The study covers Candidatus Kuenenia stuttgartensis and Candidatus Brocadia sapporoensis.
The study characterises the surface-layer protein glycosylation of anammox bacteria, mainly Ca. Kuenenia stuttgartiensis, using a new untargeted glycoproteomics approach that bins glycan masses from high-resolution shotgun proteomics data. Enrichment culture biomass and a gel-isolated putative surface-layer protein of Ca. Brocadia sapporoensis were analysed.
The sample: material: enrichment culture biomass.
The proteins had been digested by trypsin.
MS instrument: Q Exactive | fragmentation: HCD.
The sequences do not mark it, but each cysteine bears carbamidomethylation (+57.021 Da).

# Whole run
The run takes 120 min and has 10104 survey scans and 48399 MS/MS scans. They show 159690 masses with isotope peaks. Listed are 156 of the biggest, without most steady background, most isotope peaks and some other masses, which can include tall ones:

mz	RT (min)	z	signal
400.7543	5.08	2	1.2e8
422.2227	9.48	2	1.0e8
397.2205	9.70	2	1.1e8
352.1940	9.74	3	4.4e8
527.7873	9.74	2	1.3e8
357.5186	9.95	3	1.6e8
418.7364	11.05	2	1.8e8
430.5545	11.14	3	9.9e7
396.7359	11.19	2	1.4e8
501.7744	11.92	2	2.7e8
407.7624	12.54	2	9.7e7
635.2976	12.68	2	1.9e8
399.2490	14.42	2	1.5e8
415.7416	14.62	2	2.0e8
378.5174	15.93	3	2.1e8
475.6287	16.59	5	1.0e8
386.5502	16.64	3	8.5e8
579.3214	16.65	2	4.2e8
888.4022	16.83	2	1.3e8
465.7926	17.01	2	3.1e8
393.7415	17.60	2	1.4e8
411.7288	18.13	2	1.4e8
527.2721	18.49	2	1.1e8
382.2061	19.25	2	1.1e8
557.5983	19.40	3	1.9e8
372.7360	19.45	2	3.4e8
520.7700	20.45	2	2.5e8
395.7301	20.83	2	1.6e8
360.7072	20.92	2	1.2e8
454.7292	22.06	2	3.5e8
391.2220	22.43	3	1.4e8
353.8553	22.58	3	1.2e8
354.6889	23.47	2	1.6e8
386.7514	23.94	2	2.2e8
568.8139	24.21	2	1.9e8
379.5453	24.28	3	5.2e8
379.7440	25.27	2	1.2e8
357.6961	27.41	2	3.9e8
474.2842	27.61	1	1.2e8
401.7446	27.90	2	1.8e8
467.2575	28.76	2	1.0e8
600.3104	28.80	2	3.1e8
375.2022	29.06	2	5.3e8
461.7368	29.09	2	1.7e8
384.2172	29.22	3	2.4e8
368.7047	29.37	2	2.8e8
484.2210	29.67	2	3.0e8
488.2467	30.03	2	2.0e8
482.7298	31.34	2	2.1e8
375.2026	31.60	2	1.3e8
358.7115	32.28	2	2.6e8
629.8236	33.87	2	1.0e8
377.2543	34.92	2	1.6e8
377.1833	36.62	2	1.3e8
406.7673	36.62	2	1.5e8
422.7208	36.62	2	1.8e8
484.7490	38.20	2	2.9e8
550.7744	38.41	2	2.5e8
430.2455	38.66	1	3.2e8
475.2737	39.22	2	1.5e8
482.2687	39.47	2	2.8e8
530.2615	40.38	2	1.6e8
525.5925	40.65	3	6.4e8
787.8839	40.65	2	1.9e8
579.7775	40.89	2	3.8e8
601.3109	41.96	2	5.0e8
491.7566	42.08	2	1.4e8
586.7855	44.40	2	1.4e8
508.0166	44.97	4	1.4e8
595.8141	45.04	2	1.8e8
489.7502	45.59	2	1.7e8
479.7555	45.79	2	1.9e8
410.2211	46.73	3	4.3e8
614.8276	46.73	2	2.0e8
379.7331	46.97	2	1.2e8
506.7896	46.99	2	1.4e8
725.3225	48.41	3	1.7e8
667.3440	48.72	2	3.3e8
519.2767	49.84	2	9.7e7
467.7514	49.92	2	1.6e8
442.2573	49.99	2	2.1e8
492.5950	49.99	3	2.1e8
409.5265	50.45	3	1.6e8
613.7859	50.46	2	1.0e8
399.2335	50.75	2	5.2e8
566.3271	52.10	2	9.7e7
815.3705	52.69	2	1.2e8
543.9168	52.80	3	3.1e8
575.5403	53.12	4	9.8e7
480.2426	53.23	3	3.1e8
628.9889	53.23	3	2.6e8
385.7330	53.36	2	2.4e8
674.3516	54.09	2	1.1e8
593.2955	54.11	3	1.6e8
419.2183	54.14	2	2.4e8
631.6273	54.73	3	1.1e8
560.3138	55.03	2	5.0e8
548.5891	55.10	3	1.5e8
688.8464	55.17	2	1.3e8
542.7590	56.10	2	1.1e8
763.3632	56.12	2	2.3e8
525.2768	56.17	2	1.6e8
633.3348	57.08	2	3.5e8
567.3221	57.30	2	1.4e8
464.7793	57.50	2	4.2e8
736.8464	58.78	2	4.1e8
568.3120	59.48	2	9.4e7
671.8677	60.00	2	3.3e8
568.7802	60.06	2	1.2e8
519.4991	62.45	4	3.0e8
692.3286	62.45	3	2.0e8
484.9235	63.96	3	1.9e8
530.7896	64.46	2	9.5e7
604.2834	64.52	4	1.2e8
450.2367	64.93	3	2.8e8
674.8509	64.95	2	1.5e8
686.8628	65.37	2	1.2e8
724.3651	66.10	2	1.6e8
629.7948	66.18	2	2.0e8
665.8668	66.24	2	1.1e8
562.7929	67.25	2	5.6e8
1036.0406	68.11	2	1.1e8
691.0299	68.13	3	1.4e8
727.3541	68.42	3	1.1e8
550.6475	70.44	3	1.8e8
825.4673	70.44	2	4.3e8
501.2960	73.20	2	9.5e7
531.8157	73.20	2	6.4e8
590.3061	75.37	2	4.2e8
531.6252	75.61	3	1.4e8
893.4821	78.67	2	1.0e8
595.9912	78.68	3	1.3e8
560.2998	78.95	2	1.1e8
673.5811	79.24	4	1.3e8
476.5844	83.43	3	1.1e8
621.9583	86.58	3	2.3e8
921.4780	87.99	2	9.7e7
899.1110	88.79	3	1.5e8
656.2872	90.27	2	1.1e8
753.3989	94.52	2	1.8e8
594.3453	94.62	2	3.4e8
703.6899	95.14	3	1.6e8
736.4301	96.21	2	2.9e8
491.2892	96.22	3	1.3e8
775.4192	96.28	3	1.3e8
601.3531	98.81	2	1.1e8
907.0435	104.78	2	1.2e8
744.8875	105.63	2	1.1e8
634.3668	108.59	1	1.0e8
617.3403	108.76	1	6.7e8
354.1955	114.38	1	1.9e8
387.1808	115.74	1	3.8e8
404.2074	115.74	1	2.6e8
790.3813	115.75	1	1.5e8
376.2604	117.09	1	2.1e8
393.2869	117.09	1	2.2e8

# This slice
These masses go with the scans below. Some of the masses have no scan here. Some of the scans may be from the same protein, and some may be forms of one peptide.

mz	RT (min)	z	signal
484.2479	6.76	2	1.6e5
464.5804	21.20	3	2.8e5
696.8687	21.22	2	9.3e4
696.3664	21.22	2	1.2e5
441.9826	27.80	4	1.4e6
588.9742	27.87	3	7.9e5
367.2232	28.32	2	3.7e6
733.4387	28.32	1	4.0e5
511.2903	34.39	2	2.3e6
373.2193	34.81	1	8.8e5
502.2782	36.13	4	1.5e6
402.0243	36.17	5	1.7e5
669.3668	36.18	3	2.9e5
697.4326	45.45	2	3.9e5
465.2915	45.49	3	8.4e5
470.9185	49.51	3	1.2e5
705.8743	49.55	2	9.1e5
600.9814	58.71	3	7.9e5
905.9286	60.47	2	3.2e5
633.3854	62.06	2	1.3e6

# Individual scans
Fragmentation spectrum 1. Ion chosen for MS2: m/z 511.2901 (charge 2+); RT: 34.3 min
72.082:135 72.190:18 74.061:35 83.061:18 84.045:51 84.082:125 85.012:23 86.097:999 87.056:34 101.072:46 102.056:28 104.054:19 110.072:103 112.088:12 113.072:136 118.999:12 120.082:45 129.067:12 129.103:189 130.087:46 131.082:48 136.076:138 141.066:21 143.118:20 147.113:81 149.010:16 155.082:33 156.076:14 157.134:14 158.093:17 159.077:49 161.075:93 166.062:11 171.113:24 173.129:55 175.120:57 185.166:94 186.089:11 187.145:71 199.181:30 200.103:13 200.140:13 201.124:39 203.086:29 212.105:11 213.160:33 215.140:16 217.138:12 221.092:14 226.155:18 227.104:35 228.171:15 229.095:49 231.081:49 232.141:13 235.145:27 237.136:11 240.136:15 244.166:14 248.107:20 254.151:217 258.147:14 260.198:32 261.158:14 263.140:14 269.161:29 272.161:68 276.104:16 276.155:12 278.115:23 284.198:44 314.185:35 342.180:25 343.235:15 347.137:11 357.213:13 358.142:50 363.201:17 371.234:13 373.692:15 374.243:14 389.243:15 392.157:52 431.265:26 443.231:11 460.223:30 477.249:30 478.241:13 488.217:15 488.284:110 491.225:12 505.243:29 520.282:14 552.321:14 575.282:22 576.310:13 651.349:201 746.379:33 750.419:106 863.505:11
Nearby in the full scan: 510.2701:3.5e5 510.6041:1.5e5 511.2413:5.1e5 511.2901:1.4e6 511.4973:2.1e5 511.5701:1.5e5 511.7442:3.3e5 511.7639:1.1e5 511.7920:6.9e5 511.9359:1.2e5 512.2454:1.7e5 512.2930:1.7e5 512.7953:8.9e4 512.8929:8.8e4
Best match: ASIVYGGNIK
Match confidence: 99%
From: Large ribosomal subunit protein uL18 (rplR, Q1Q160, Kuenenia stuttgartiensis)
What each peak is: 72.082 = immonium V | 84.082 = immonium K-NH3 | 86.097 = immonium L/I | 87.056 = immonium N | 129.103 = y(1)-H2O | 130.087 = y(1)-NH3 | 131.082 = a(2) | 136.076 = immonium Y | 141.066 = b(2)-H2O | 147.113 = y(1) | 159.077 = b(2) | 173.129 = internal SI-CO | 185.166 = internal IV-CO | 201.124 = internal SI | 213.160 = internal IV | 221.092 = internal YG | 229.095 = internal GGN | 235.145 = internal VY-CO | 244.166 = a(3) | 254.151 = b(3)-H2O | 260.198 = y(2) | 263.140 = internal VY | 272.161 = b(3) | 278.115 = internal YGG | 342.180 = internal GGNI | 343.235 = a(4) | 357.213 = y(3)-NH3 | 371.234 = b(4) | 374.243 = y(3) | 392.157 = internal YGGN | 431.265 = y(4) | 488.284 = y(5) | 651.349 = y(6) | 750.419 = y(7) | 863.505 = y(8)

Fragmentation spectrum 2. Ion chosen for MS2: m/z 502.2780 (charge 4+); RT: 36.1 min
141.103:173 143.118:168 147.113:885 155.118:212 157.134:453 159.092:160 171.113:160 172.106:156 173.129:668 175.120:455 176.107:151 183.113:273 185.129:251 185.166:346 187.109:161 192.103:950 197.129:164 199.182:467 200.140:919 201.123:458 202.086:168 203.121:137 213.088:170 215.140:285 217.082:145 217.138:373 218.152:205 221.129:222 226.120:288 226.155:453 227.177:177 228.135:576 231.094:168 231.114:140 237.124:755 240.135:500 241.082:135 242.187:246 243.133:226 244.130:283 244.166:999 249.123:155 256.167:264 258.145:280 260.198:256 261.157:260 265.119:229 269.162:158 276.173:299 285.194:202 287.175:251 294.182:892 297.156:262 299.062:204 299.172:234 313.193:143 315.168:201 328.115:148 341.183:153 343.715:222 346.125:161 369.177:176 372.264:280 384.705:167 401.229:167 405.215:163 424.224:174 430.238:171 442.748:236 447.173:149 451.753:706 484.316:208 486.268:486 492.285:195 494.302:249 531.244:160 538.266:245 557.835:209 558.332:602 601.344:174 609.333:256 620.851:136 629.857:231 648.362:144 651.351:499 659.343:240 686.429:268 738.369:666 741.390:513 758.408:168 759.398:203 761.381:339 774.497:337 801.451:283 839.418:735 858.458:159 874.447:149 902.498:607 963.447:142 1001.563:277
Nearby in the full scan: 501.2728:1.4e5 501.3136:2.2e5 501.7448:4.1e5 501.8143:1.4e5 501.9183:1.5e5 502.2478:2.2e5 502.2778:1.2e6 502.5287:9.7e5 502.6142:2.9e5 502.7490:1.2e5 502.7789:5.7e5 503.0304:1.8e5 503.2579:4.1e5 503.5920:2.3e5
Best match: LKFTEEGSIVTDKGEKPK
Match confidence: 99%
From: PepSY domain-containing protein (KsCSTR_12210, Q1PY86, Kuenenia stuttgartiensis)
What each peak is: 147.113 = y(1) | 226.155 = y(2)-H2O | 240.135 = internal GSI-H2O | 242.187 = b(2) | 244.166 = y(2) | 258.145 = internal GSI | 297.156 = internal KGE-H2O | 315.168 = internal KGE | 343.715 = y(6) 2+ | 372.264 = y(3) | 401.229 = y(7) 2+ | 405.215 = y(15) 4+ | 442.748 = y(8)-H2O 2+ | 451.753 = y(8) 2+ | 492.285 = y(9)-H2O 2+ | 557.835 = y(10) 2+ | 558.332 = y(5) | 601.344 = y(11) 2+ | 620.851 = y(12)-H2O 2+ | 629.857 = y(12) 2+ | 686.429 = y(6) | 801.451 = y(7) | 902.498 = y(8) | 1001.563 = y(9)

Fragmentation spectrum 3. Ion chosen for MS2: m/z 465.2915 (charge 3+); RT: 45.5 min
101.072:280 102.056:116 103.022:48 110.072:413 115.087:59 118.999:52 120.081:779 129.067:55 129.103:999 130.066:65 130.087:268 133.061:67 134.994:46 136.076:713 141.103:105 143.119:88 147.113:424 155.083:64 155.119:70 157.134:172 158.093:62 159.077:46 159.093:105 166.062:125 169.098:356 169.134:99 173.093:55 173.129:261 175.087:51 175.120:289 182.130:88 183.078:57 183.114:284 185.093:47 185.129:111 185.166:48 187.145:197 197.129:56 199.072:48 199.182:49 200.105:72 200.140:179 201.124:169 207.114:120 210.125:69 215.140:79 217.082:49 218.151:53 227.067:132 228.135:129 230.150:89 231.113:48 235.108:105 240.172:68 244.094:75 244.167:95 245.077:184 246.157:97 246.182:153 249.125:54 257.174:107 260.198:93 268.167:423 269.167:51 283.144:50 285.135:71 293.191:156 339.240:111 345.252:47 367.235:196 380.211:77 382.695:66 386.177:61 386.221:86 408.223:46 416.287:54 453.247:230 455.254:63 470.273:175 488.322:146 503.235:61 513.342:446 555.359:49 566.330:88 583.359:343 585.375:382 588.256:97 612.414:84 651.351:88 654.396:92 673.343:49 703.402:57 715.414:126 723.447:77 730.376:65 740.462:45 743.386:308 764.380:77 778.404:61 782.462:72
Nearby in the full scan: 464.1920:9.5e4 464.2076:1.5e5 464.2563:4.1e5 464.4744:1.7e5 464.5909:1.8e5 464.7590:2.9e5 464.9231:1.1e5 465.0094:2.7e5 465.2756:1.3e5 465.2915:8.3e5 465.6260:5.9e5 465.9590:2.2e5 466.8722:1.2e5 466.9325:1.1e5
Best match: KNINIAQVPAVVK
Match confidence: 99%
From: PepSY domain-containing protein (KsCSTR_12210, Q1PY86, Kuenenia stuttgartiensis)
What each peak is: 101.072 = immonium Q | 129.103 = y(1)-H2O | 130.087 = y(1)-NH3 | 147.113 = y(1) | 173.129 = y(3) 2+ | 246.182 = y(2) | 257.174 = y(5) 2+ | 268.167 = internal VPA | 345.252 = y(3) | 367.235 = internal VPAV | 416.287 = y(4) | 453.247 = b(4)-NH3 | 470.273 = b(4) | 513.342 = y(5) | 555.359 = a(5) | 566.330 = b(5)-NH3 | 583.359 = b(5) | 612.414 = y(6) | 654.396 = b(6) | 723.447 = y(7)-NH3 | 740.462 = y(7) | 782.462 = b(7)

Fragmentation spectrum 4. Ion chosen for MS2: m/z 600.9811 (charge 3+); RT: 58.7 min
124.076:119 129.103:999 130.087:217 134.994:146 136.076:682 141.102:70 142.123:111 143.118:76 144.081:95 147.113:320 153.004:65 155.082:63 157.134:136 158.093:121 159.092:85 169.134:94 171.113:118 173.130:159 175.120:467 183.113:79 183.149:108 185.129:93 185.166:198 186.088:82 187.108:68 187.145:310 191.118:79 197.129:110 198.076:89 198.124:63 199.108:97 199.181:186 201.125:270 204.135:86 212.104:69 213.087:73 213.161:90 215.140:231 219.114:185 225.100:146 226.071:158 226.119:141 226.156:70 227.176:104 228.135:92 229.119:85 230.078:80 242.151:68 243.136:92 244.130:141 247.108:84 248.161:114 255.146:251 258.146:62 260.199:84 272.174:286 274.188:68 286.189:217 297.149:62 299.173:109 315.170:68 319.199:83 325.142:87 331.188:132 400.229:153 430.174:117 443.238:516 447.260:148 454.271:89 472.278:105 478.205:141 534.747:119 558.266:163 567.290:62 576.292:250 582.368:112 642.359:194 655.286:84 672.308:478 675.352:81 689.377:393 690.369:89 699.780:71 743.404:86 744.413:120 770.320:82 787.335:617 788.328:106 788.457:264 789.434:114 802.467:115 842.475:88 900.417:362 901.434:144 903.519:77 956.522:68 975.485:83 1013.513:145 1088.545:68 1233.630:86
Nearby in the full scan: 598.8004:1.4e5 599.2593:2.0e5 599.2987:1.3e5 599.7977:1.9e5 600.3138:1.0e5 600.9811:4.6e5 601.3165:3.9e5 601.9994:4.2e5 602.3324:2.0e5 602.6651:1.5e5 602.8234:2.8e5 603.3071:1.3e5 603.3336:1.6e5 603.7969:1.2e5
Best match: FDKNAIVIIDNDGNPR
Match confidence: 99%
From: Large ribosomal subunit protein uL14 (rplN, Q1Q147, Kuenenia stuttgartiensis)
What each peak is: 158.093 = y(1)-NH3 | 175.120 = y(1) | 255.146 = y(2)-NH3 | 272.174 = y(2) | 299.173 = internal NAI | 443.238 = y(4) | 558.266 = y(5) | 655.286 = y(6)-NH3 | 672.308 = y(6) | 770.320 = y(7)-NH3 | 787.335 = y(7) | 900.417 = y(8) | 1013.513 = y(9)

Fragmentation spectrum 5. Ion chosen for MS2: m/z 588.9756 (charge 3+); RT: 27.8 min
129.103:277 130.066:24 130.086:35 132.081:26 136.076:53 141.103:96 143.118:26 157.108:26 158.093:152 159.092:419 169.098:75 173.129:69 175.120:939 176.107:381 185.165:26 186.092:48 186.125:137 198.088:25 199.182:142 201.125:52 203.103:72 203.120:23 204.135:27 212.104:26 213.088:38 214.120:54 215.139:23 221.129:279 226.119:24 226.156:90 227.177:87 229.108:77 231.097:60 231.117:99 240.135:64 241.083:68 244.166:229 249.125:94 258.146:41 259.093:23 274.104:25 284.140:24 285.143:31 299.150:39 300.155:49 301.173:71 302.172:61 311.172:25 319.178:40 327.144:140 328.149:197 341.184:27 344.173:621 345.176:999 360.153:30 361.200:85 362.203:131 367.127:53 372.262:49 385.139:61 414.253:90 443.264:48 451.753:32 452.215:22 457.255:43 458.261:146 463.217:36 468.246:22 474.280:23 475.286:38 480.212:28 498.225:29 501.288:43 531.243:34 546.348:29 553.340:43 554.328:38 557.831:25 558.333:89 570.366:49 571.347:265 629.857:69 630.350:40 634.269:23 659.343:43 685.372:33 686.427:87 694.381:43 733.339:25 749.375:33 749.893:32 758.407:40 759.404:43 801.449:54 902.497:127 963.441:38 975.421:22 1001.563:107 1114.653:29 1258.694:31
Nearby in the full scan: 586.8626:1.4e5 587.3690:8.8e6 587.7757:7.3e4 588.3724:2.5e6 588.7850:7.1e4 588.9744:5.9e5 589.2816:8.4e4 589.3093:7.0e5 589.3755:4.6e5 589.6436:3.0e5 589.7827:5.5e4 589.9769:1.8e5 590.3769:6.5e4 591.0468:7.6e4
Compared with scan 2, this peptide measures about 241.18 Da lighter. The peaks in common include that scan's y(5), y(6), y(7), y(8), y(8) 2+, y(9), y(10) 2+ and y(12) 2+.
Best match: FTEEGSIVTDKGEKPK
Match confidence: 99%
From: PepSY domain-containing protein (KsCSTR_12210, Q1PY86, Kuenenia stuttgartiensis)
What each peak is: 129.103 = y(1)-H2O | 130.086 = y(1)-NH3 | 221.129 = a(2) | 226.156 = y(2)-H2O | 231.117 = b(2)-H2O | 244.166 = y(2) | 249.125 = b(2) | 360.153 = b(3)-H2O | 372.262 = y(3) | 451.753 = y(8) 2+ | 501.288 = y(9) 2+ | 557.831 = y(10) 2+ | 558.333 = y(5) | 629.857 = y(12) 2+ | 685.372 = y(13)-H2O 2+ | 686.427 = y(6) | 694.381 = y(13) 2+ | 749.893 = y(14)-H2O 2+ | 801.449 = y(7) | 902.497 = y(8) | 1001.563 = y(9) | 1114.653 = y(10) | 1258.694 = y(12)

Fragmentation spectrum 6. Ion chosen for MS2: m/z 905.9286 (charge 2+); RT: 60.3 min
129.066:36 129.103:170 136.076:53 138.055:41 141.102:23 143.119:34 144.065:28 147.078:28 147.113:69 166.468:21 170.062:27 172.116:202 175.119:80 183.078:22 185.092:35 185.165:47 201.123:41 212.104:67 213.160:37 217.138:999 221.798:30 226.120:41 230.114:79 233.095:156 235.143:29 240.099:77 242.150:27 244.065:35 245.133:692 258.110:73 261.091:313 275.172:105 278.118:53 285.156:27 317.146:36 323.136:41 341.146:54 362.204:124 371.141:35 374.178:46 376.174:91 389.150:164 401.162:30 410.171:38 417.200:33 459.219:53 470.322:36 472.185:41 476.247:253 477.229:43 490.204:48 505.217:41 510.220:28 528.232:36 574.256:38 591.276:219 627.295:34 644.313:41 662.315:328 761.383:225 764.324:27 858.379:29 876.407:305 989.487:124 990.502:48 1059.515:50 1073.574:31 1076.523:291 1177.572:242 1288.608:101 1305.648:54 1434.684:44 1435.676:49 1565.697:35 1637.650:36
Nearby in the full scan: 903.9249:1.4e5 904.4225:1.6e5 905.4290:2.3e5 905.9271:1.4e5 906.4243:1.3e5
Best match: MIMEQTSLDVADNSGAK with an M+1 precursor
Match confidence: 99%
From: Large ribosomal subunit protein uL14 (rplN, Q1Q147, Kuenenia stuttgartiensis)
What each peak is: 129.066 = internal GA | 129.103 = y(1)-H2O | 147.113 = y(1) | 201.123 = y(2)-NH3 | 212.104 = internal QT-H2O | 217.138 = a(2) | 230.114 = internal QT | 233.095 = internal ME-CO | 240.099 = internal EQ-H2O | 245.133 = b(2) | 258.110 = internal EQ | 261.091 = internal ME | 275.172 = y(3) | 317.146 = internal QTS | 362.204 = y(4) | 371.141 = internal MEQ-H2O | 374.178 = internal IME | 376.174 = b(3) | 389.150 = internal MEQ | 417.200 = internal TSLD | 459.219 = y(5)-NH3 | 476.247 = y(5) | 505.217 = b(4) | 574.256 = y(6)-NH3 | 591.276 = y(6) | 644.313 = y(13)-H2O 2+ | 662.315 = y(7) | 761.383 = y(8) | 876.407 = y(9) | 989.487 = y(10) | 1076.523 = y(11) | 1177.572 = y(12) | 1288.608 = y(13)-NH3 | 1305.648 = y(13) | 1434.684 = y(14) | 1435.676 = y(14) isotope | 1565.697 = y(15)

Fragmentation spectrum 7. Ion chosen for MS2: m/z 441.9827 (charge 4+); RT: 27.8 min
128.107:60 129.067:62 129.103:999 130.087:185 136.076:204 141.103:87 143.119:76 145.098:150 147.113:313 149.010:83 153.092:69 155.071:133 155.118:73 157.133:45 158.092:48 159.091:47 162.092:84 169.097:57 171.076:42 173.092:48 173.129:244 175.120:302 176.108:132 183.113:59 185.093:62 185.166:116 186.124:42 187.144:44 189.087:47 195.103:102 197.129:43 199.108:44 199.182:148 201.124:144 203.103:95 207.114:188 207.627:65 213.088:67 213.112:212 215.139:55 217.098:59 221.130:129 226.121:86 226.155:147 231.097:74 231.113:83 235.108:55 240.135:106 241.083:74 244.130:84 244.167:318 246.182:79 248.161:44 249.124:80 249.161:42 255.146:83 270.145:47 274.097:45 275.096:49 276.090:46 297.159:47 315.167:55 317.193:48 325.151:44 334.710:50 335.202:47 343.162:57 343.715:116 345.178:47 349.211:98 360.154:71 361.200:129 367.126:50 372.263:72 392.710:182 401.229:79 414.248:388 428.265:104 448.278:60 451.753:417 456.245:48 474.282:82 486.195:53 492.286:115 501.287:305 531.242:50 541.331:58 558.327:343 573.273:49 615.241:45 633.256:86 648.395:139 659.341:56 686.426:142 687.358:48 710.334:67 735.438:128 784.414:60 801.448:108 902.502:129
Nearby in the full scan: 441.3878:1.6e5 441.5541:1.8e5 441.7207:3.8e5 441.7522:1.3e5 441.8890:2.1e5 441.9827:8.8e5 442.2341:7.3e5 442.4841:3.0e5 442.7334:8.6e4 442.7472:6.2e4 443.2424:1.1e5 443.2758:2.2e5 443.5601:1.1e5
The same neutral mass as scan 5, in a different charge state and at about the same time. The peaks in common include scan 5's y(2), y(3), y(5), y(6), y(7), y(8), y(8) 2+ and y(9) 2+.
Best match: FTEEGSIVTDKGEKPK
Match confidence: 99%
From: PepSY domain-containing protein (KsCSTR_12210, Q1PY86, Kuenenia stuttgartiensis)
What each peak is: 129.103 = y(1)-H2O | 130.087 = y(1)-NH3 | 147.113 = y(1) | 221.130 = a(2) | 226.155 = y(2)-H2O | 231.113 = b(2)-H2O | 244.167 = y(2) | 249.124 = b(2) | 297.159 = internal KGE-H2O | 315.167 = internal KGE | 334.710 = y(6)-H2O 2+ | 335.202 = y(6)-NH3 2+ | 343.715 = y(6) 2+ | 345.178 = internal TDK | 360.154 = b(3)-H2O | 372.263 = y(3) | 401.229 = y(7) 2+ | 451.753 = y(8) 2+ | 492.286 = y(9)-H2O 2+ | 501.287 = y(9) 2+ | 558.327 = y(5) | 633.256 = b(6)-H2O | 686.426 = y(6) | 801.448 = y(7) | 902.502 = y(8)

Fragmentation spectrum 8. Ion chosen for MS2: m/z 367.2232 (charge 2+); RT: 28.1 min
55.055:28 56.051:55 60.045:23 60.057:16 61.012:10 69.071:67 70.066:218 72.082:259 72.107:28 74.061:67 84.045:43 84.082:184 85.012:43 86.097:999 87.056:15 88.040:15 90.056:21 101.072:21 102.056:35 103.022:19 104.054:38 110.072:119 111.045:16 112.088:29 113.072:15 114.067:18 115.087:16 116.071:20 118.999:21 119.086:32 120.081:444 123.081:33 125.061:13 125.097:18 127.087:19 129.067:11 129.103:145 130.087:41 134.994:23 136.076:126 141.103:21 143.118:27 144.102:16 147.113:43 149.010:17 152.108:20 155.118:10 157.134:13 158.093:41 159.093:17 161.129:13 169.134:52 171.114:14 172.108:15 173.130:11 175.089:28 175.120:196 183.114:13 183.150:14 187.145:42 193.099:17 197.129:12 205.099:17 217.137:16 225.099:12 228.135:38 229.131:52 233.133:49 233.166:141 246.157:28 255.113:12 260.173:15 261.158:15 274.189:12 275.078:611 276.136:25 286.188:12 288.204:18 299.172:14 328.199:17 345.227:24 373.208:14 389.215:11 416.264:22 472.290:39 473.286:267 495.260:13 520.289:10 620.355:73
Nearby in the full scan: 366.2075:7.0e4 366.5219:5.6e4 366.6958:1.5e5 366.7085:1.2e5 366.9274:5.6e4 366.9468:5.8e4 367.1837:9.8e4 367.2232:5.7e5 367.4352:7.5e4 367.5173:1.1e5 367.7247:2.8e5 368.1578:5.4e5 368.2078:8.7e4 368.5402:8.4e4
Best match: IFGAVAR
Match confidence: 99%
From: Large ribosomal subunit protein uL14 (rplN, Q1Q147, Kuenenia stuttgartiensis)
What each peak is: 72.082 = immonium V | 86.097 = immonium L/I | 101.072 = internal GA-CO | 112.088 = immonium R-NH3 | 120.081 = immonium F | 129.067 = internal GA | 143.118 = internal AV-CO | 158.093 = y(1)-NH3 | 171.114 = internal AV | 175.120 = y(1) | 205.099 = internal FG | 228.135 = internal GAV | 229.131 = y(2)-NH3 | 233.166 = a(2) | 246.157 = y(2) | 261.158 = b(2) | 276.136 = internal FGA | 299.172 = internal GAVA | 328.199 = y(3)-NH3 | 345.227 = y(3) | 416.264 = y(4) | 473.286 = y(5) | 620.355 = y(6)

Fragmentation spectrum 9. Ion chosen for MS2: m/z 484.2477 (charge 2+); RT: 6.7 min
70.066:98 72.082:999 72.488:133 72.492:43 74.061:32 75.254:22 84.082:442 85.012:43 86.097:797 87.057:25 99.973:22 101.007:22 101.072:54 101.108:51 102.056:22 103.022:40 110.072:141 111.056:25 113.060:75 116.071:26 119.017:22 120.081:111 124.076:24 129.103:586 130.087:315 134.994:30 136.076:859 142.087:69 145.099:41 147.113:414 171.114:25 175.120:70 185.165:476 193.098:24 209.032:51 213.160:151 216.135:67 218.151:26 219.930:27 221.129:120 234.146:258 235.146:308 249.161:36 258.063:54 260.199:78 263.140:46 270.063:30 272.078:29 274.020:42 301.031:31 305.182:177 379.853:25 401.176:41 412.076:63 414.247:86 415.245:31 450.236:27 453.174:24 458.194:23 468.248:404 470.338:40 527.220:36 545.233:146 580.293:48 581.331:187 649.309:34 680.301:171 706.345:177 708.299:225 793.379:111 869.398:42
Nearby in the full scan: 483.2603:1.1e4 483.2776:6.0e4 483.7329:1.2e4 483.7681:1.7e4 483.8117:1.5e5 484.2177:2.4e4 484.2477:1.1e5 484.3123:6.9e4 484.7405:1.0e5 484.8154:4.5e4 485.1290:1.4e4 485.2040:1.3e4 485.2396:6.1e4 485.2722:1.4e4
Best match: REDGSYLK
Match confidence: 95%
From: Large ribosomal subunit protein uL14 (rplN, Q1Q147, Kuenenia stuttgartiensis)
What each peak is: 84.082 = immonium K-NH3 | 86.097 = immonium L/I | 101.108 = immonium K | 102.056 = immonium E | 129.103 = y(1)-H2O | 130.087 = y(1)-NH3 | 136.076 = immonium Y | 147.113 = y(1) | 260.199 = y(2) | 401.176 = b(3) | 458.194 = b(4) | 527.220 = b(5)-H2O | 545.233 = b(5) | 680.301 = a(6) | 708.299 = b(6) | 793.379 = y(7)-H2O

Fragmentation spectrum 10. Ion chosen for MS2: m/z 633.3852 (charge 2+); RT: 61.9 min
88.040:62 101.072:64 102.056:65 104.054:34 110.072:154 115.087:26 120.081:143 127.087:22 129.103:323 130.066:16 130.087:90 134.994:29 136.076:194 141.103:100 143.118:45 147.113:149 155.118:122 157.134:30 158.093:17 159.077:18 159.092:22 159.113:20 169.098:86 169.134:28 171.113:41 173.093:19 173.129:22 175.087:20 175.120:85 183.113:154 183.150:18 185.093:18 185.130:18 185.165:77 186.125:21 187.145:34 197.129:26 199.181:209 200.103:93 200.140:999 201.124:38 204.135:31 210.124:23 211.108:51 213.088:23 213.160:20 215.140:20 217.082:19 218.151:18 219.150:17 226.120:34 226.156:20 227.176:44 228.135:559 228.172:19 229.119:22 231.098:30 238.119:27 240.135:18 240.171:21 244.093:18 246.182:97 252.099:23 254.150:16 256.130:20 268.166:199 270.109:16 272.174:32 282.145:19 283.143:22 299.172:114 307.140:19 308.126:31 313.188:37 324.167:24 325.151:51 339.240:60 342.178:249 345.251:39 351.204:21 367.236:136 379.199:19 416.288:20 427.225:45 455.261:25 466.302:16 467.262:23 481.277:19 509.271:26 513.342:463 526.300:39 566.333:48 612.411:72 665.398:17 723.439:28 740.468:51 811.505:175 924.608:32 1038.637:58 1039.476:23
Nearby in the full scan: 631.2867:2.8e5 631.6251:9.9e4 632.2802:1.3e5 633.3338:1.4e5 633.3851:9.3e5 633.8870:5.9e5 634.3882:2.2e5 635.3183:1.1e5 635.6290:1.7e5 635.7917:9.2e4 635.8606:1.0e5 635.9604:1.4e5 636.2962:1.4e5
Relative to scan 3, the neutral mass is about 128.10 Da lighter. Recurring here: scan 3's y(1), y(2), y(3), y(4), y(5), y(6) and y(7). Moved by the same mass: that scan's b(4) to 342.178 (b(3) here), b(5) to 455.261 (b(4) here), b(6) to 526.300 (b(5) here).
Best match: NINIAQVPAVVK
Match confidence: 99%
From: PepSY domain-containing protein (KsCSTR_12210, Q1PY86, Kuenenia stuttgartiensis)
What each peak is: 101.072 = immonium Q | 129.103 = y(1)-H2O | 130.087 = y(1)-NH3 | 141.103 = internal PA-CO | 143.118 = internal AV-CO | 147.113 = y(1) | 157.134 = internal IA-CO | 169.098 = internal PA | 169.134 = internal VP-CO | 171.113 = internal AV | 185.130 = internal IA | 197.129 = internal VP | 200.103 = internal AQ | 200.140 = a(2) | 210.124 = b(2)-H2O | 211.108 = b(2)-NH3 | 228.135 = b(2) | 228.172 = y(2)-H2O | 246.182 = y(2) | 268.166 = internal VPA | 299.172 = internal NIA | 313.188 = internal IAQ | 324.167 = b(3)-H2O | 325.151 = b(3)-NH3 | 342.178 = b(3) | 345.251 = y(3) | 367.236 = internal VPAV | 416.288 = y(4) | 455.261 = b(4) | 509.271 = b(5)-NH3 | 513.342 = y(5) | 526.300 = b(5) | 612.411 = y(6) | 723.439 = y(7)-NH3 | 740.468 = y(7) | 811.505 = y(8) | 1038.637 = y(10)

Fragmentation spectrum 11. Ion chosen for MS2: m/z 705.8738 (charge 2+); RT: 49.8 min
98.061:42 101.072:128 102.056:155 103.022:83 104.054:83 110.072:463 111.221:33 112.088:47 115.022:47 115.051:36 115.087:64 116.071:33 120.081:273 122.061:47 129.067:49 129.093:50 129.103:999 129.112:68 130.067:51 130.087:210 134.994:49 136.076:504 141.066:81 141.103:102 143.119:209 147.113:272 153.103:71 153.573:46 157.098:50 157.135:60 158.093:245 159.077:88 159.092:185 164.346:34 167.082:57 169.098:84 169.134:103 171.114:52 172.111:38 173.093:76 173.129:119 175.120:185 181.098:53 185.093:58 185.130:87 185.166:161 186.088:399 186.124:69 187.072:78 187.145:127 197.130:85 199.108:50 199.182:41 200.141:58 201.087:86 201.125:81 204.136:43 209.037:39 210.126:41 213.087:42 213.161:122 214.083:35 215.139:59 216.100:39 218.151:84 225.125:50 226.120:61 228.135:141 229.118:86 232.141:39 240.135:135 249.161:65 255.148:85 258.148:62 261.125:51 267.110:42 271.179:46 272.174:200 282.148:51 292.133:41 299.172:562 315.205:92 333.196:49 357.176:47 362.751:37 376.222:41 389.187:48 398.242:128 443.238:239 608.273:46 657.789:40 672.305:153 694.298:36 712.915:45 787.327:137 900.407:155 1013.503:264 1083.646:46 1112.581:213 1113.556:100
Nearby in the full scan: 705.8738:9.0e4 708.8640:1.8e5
Against scan 4, the neutral mass is about 390.19 Da lighter. Recurring here: scan 4's y(1), y(2), y(4), y(6), y(7) and y(9).
Best match: NAIVIIDNDGNPR
Match confidence: 99%
From: Large ribosomal subunit protein uL14 (rplN, Q1Q147, Kuenenia stuttgartiensis)
What each peak is: 112.088 = immonium R-NH3 | 158.093 = a(2) | 175.120 = y(1) | 186.088 = b(2) | 255.148 = y(2)-NH3 | 271.179 = a(3) | 272.174 = y(2) | 282.148 = b(3)-NH3 | 299.172 = b(3) | 398.242 = b(4) | 443.238 = y(4) | 672.305 = y(6) | 787.327 = y(7) | 1013.503 = y(9) | 1112.581 = y(10)

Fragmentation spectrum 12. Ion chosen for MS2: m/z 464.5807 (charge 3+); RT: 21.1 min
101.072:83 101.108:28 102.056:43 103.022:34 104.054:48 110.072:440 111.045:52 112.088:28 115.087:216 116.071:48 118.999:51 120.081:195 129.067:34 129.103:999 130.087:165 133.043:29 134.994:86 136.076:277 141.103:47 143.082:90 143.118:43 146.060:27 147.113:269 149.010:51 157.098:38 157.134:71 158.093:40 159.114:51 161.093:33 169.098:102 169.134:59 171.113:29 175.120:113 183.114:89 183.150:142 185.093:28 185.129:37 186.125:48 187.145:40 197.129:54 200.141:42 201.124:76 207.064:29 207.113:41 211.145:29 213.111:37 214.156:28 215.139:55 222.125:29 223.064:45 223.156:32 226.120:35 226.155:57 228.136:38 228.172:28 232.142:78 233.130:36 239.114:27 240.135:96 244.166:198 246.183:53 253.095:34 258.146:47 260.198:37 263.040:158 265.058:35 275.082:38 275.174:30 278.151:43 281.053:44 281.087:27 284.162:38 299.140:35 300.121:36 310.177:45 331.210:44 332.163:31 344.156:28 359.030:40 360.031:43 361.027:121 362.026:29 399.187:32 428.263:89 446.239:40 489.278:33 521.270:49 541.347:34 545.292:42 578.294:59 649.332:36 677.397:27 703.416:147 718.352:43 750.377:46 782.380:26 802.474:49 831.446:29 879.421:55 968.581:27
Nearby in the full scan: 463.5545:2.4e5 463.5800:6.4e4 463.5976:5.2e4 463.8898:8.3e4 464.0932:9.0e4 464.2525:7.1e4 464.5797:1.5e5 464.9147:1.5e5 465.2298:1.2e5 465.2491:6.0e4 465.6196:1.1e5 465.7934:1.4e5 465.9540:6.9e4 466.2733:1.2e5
Best match: AAIEKETAGCTIK
Match confidence: 90%
From: PepSY domain-containing protein (KsCSTR_12210, Q1PY86, Kuenenia stuttgartiensis)
What each peak is: 101.108 = immonium K | 102.056 = immonium E | 115.087 = a(2) | 129.103 = y(1)-H2O | 130.087 = y(1)-NH3 | 133.043 = immonium C(cam) | 143.082 = b(2) | 147.113 = y(1) | 228.172 = a(3) | 260.198 = y(2) | 521.270 = y(4) | 578.294 = y(5) | 649.332 = y(6) | 750.377 = y(7) | 879.421 = y(8)

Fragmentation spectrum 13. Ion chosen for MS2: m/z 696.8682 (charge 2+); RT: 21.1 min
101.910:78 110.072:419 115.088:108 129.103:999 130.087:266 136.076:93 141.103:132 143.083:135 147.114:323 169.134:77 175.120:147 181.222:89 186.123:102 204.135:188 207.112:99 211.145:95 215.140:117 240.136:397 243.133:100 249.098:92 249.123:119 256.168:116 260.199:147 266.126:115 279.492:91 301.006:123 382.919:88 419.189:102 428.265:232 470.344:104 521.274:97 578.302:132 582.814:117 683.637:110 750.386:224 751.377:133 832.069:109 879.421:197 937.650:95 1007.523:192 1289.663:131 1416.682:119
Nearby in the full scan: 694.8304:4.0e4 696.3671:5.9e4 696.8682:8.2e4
Best match: AAIEKETAGCTIK with an M+1 precursor
Match confidence: 99%
From: PepSY domain-containing protein (KsCSTR_12210, Q1PY86, Kuenenia stuttgartiensis)
What each peak is: 115.088 = a(2) | 129.103 = y(1)-H2O | 130.087 = y(1)-NH3 | 143.083 = b(2) | 147.114 = y(1) | 256.168 = b(3) | 260.199 = y(2) | 521.274 = y(4) | 578.302 = y(5) | 750.386 = y(7) | 879.421 = y(8) | 1007.523 = y(9)

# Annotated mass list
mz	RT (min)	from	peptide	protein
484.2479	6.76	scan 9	REDGSYLK	rplN
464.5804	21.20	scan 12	AAIEKETAGCTIK	PepSY domain-containing protein (Q1PY86)
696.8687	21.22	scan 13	AAIEKETAGCTIK with an M+1 precursor	PepSY domain-containing protein (Q1PY86)
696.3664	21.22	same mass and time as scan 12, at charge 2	AAIEKETAGCTIK	PepSY domain-containing protein (Q1PY86)
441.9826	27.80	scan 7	FTEEGSIVTDKGEKPK	PepSY domain-containing protein (Q1PY86)
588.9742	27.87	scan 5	FTEEGSIVTDKGEKPK	PepSY domain-containing protein (Q1PY86)
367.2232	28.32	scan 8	IFGAVAR	rplN
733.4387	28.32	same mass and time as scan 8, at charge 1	IFGAVAR	rplN
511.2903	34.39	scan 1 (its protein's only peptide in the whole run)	ASIVYGGNIK	rplR (rests on one peptide)
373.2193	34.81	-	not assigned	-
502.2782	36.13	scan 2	LKFTEEGSIVTDKGEKPK	PepSY domain-containing protein (Q1PY86)
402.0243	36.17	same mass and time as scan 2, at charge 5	LKFTEEGSIVTDKGEKPK	PepSY domain-containing protein (Q1PY86)
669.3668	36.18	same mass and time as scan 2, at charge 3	LKFTEEGSIVTDKGEKPK	PepSY domain-containing protein (Q1PY86)
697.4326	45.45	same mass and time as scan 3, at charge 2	KNINIAQVPAVVK	PepSY domain-containing protein (Q1PY86)
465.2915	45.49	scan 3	KNINIAQVPAVVK	PepSY domain-containing protein (Q1PY86)
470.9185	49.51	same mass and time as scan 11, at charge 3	NAIVIIDNDGNPR	rplN
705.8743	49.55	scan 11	NAIVIIDNDGNPR	rplN
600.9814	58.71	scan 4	FDKNAIVIIDNDGNPR	rplN
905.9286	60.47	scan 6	MIMEQTSLDVADNSGAK with an M+1 precursor	rplN
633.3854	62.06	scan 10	NINIAQVPAVVK	PepSY domain-containing protein (Q1PY86)

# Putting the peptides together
- Scans 2, 3, 5, 7, 10, 12 and 13: 5 peptides of PepSY domain-containing protein (KsCSTR_12210, Q1PY86, Kuenenia stuttgartiensis). These scans cover residues 10-35 and 61-78 of its 86 residues.
- Scans 4, 6, 8, 9 and 11: 5 peptides of Large ribosomal subunit protein uL14 (rplN, Q1Q147, Kuenenia stuttgartiensis). These scans cover residues 1-17, 71-94 and 98-104 of its 122 residues.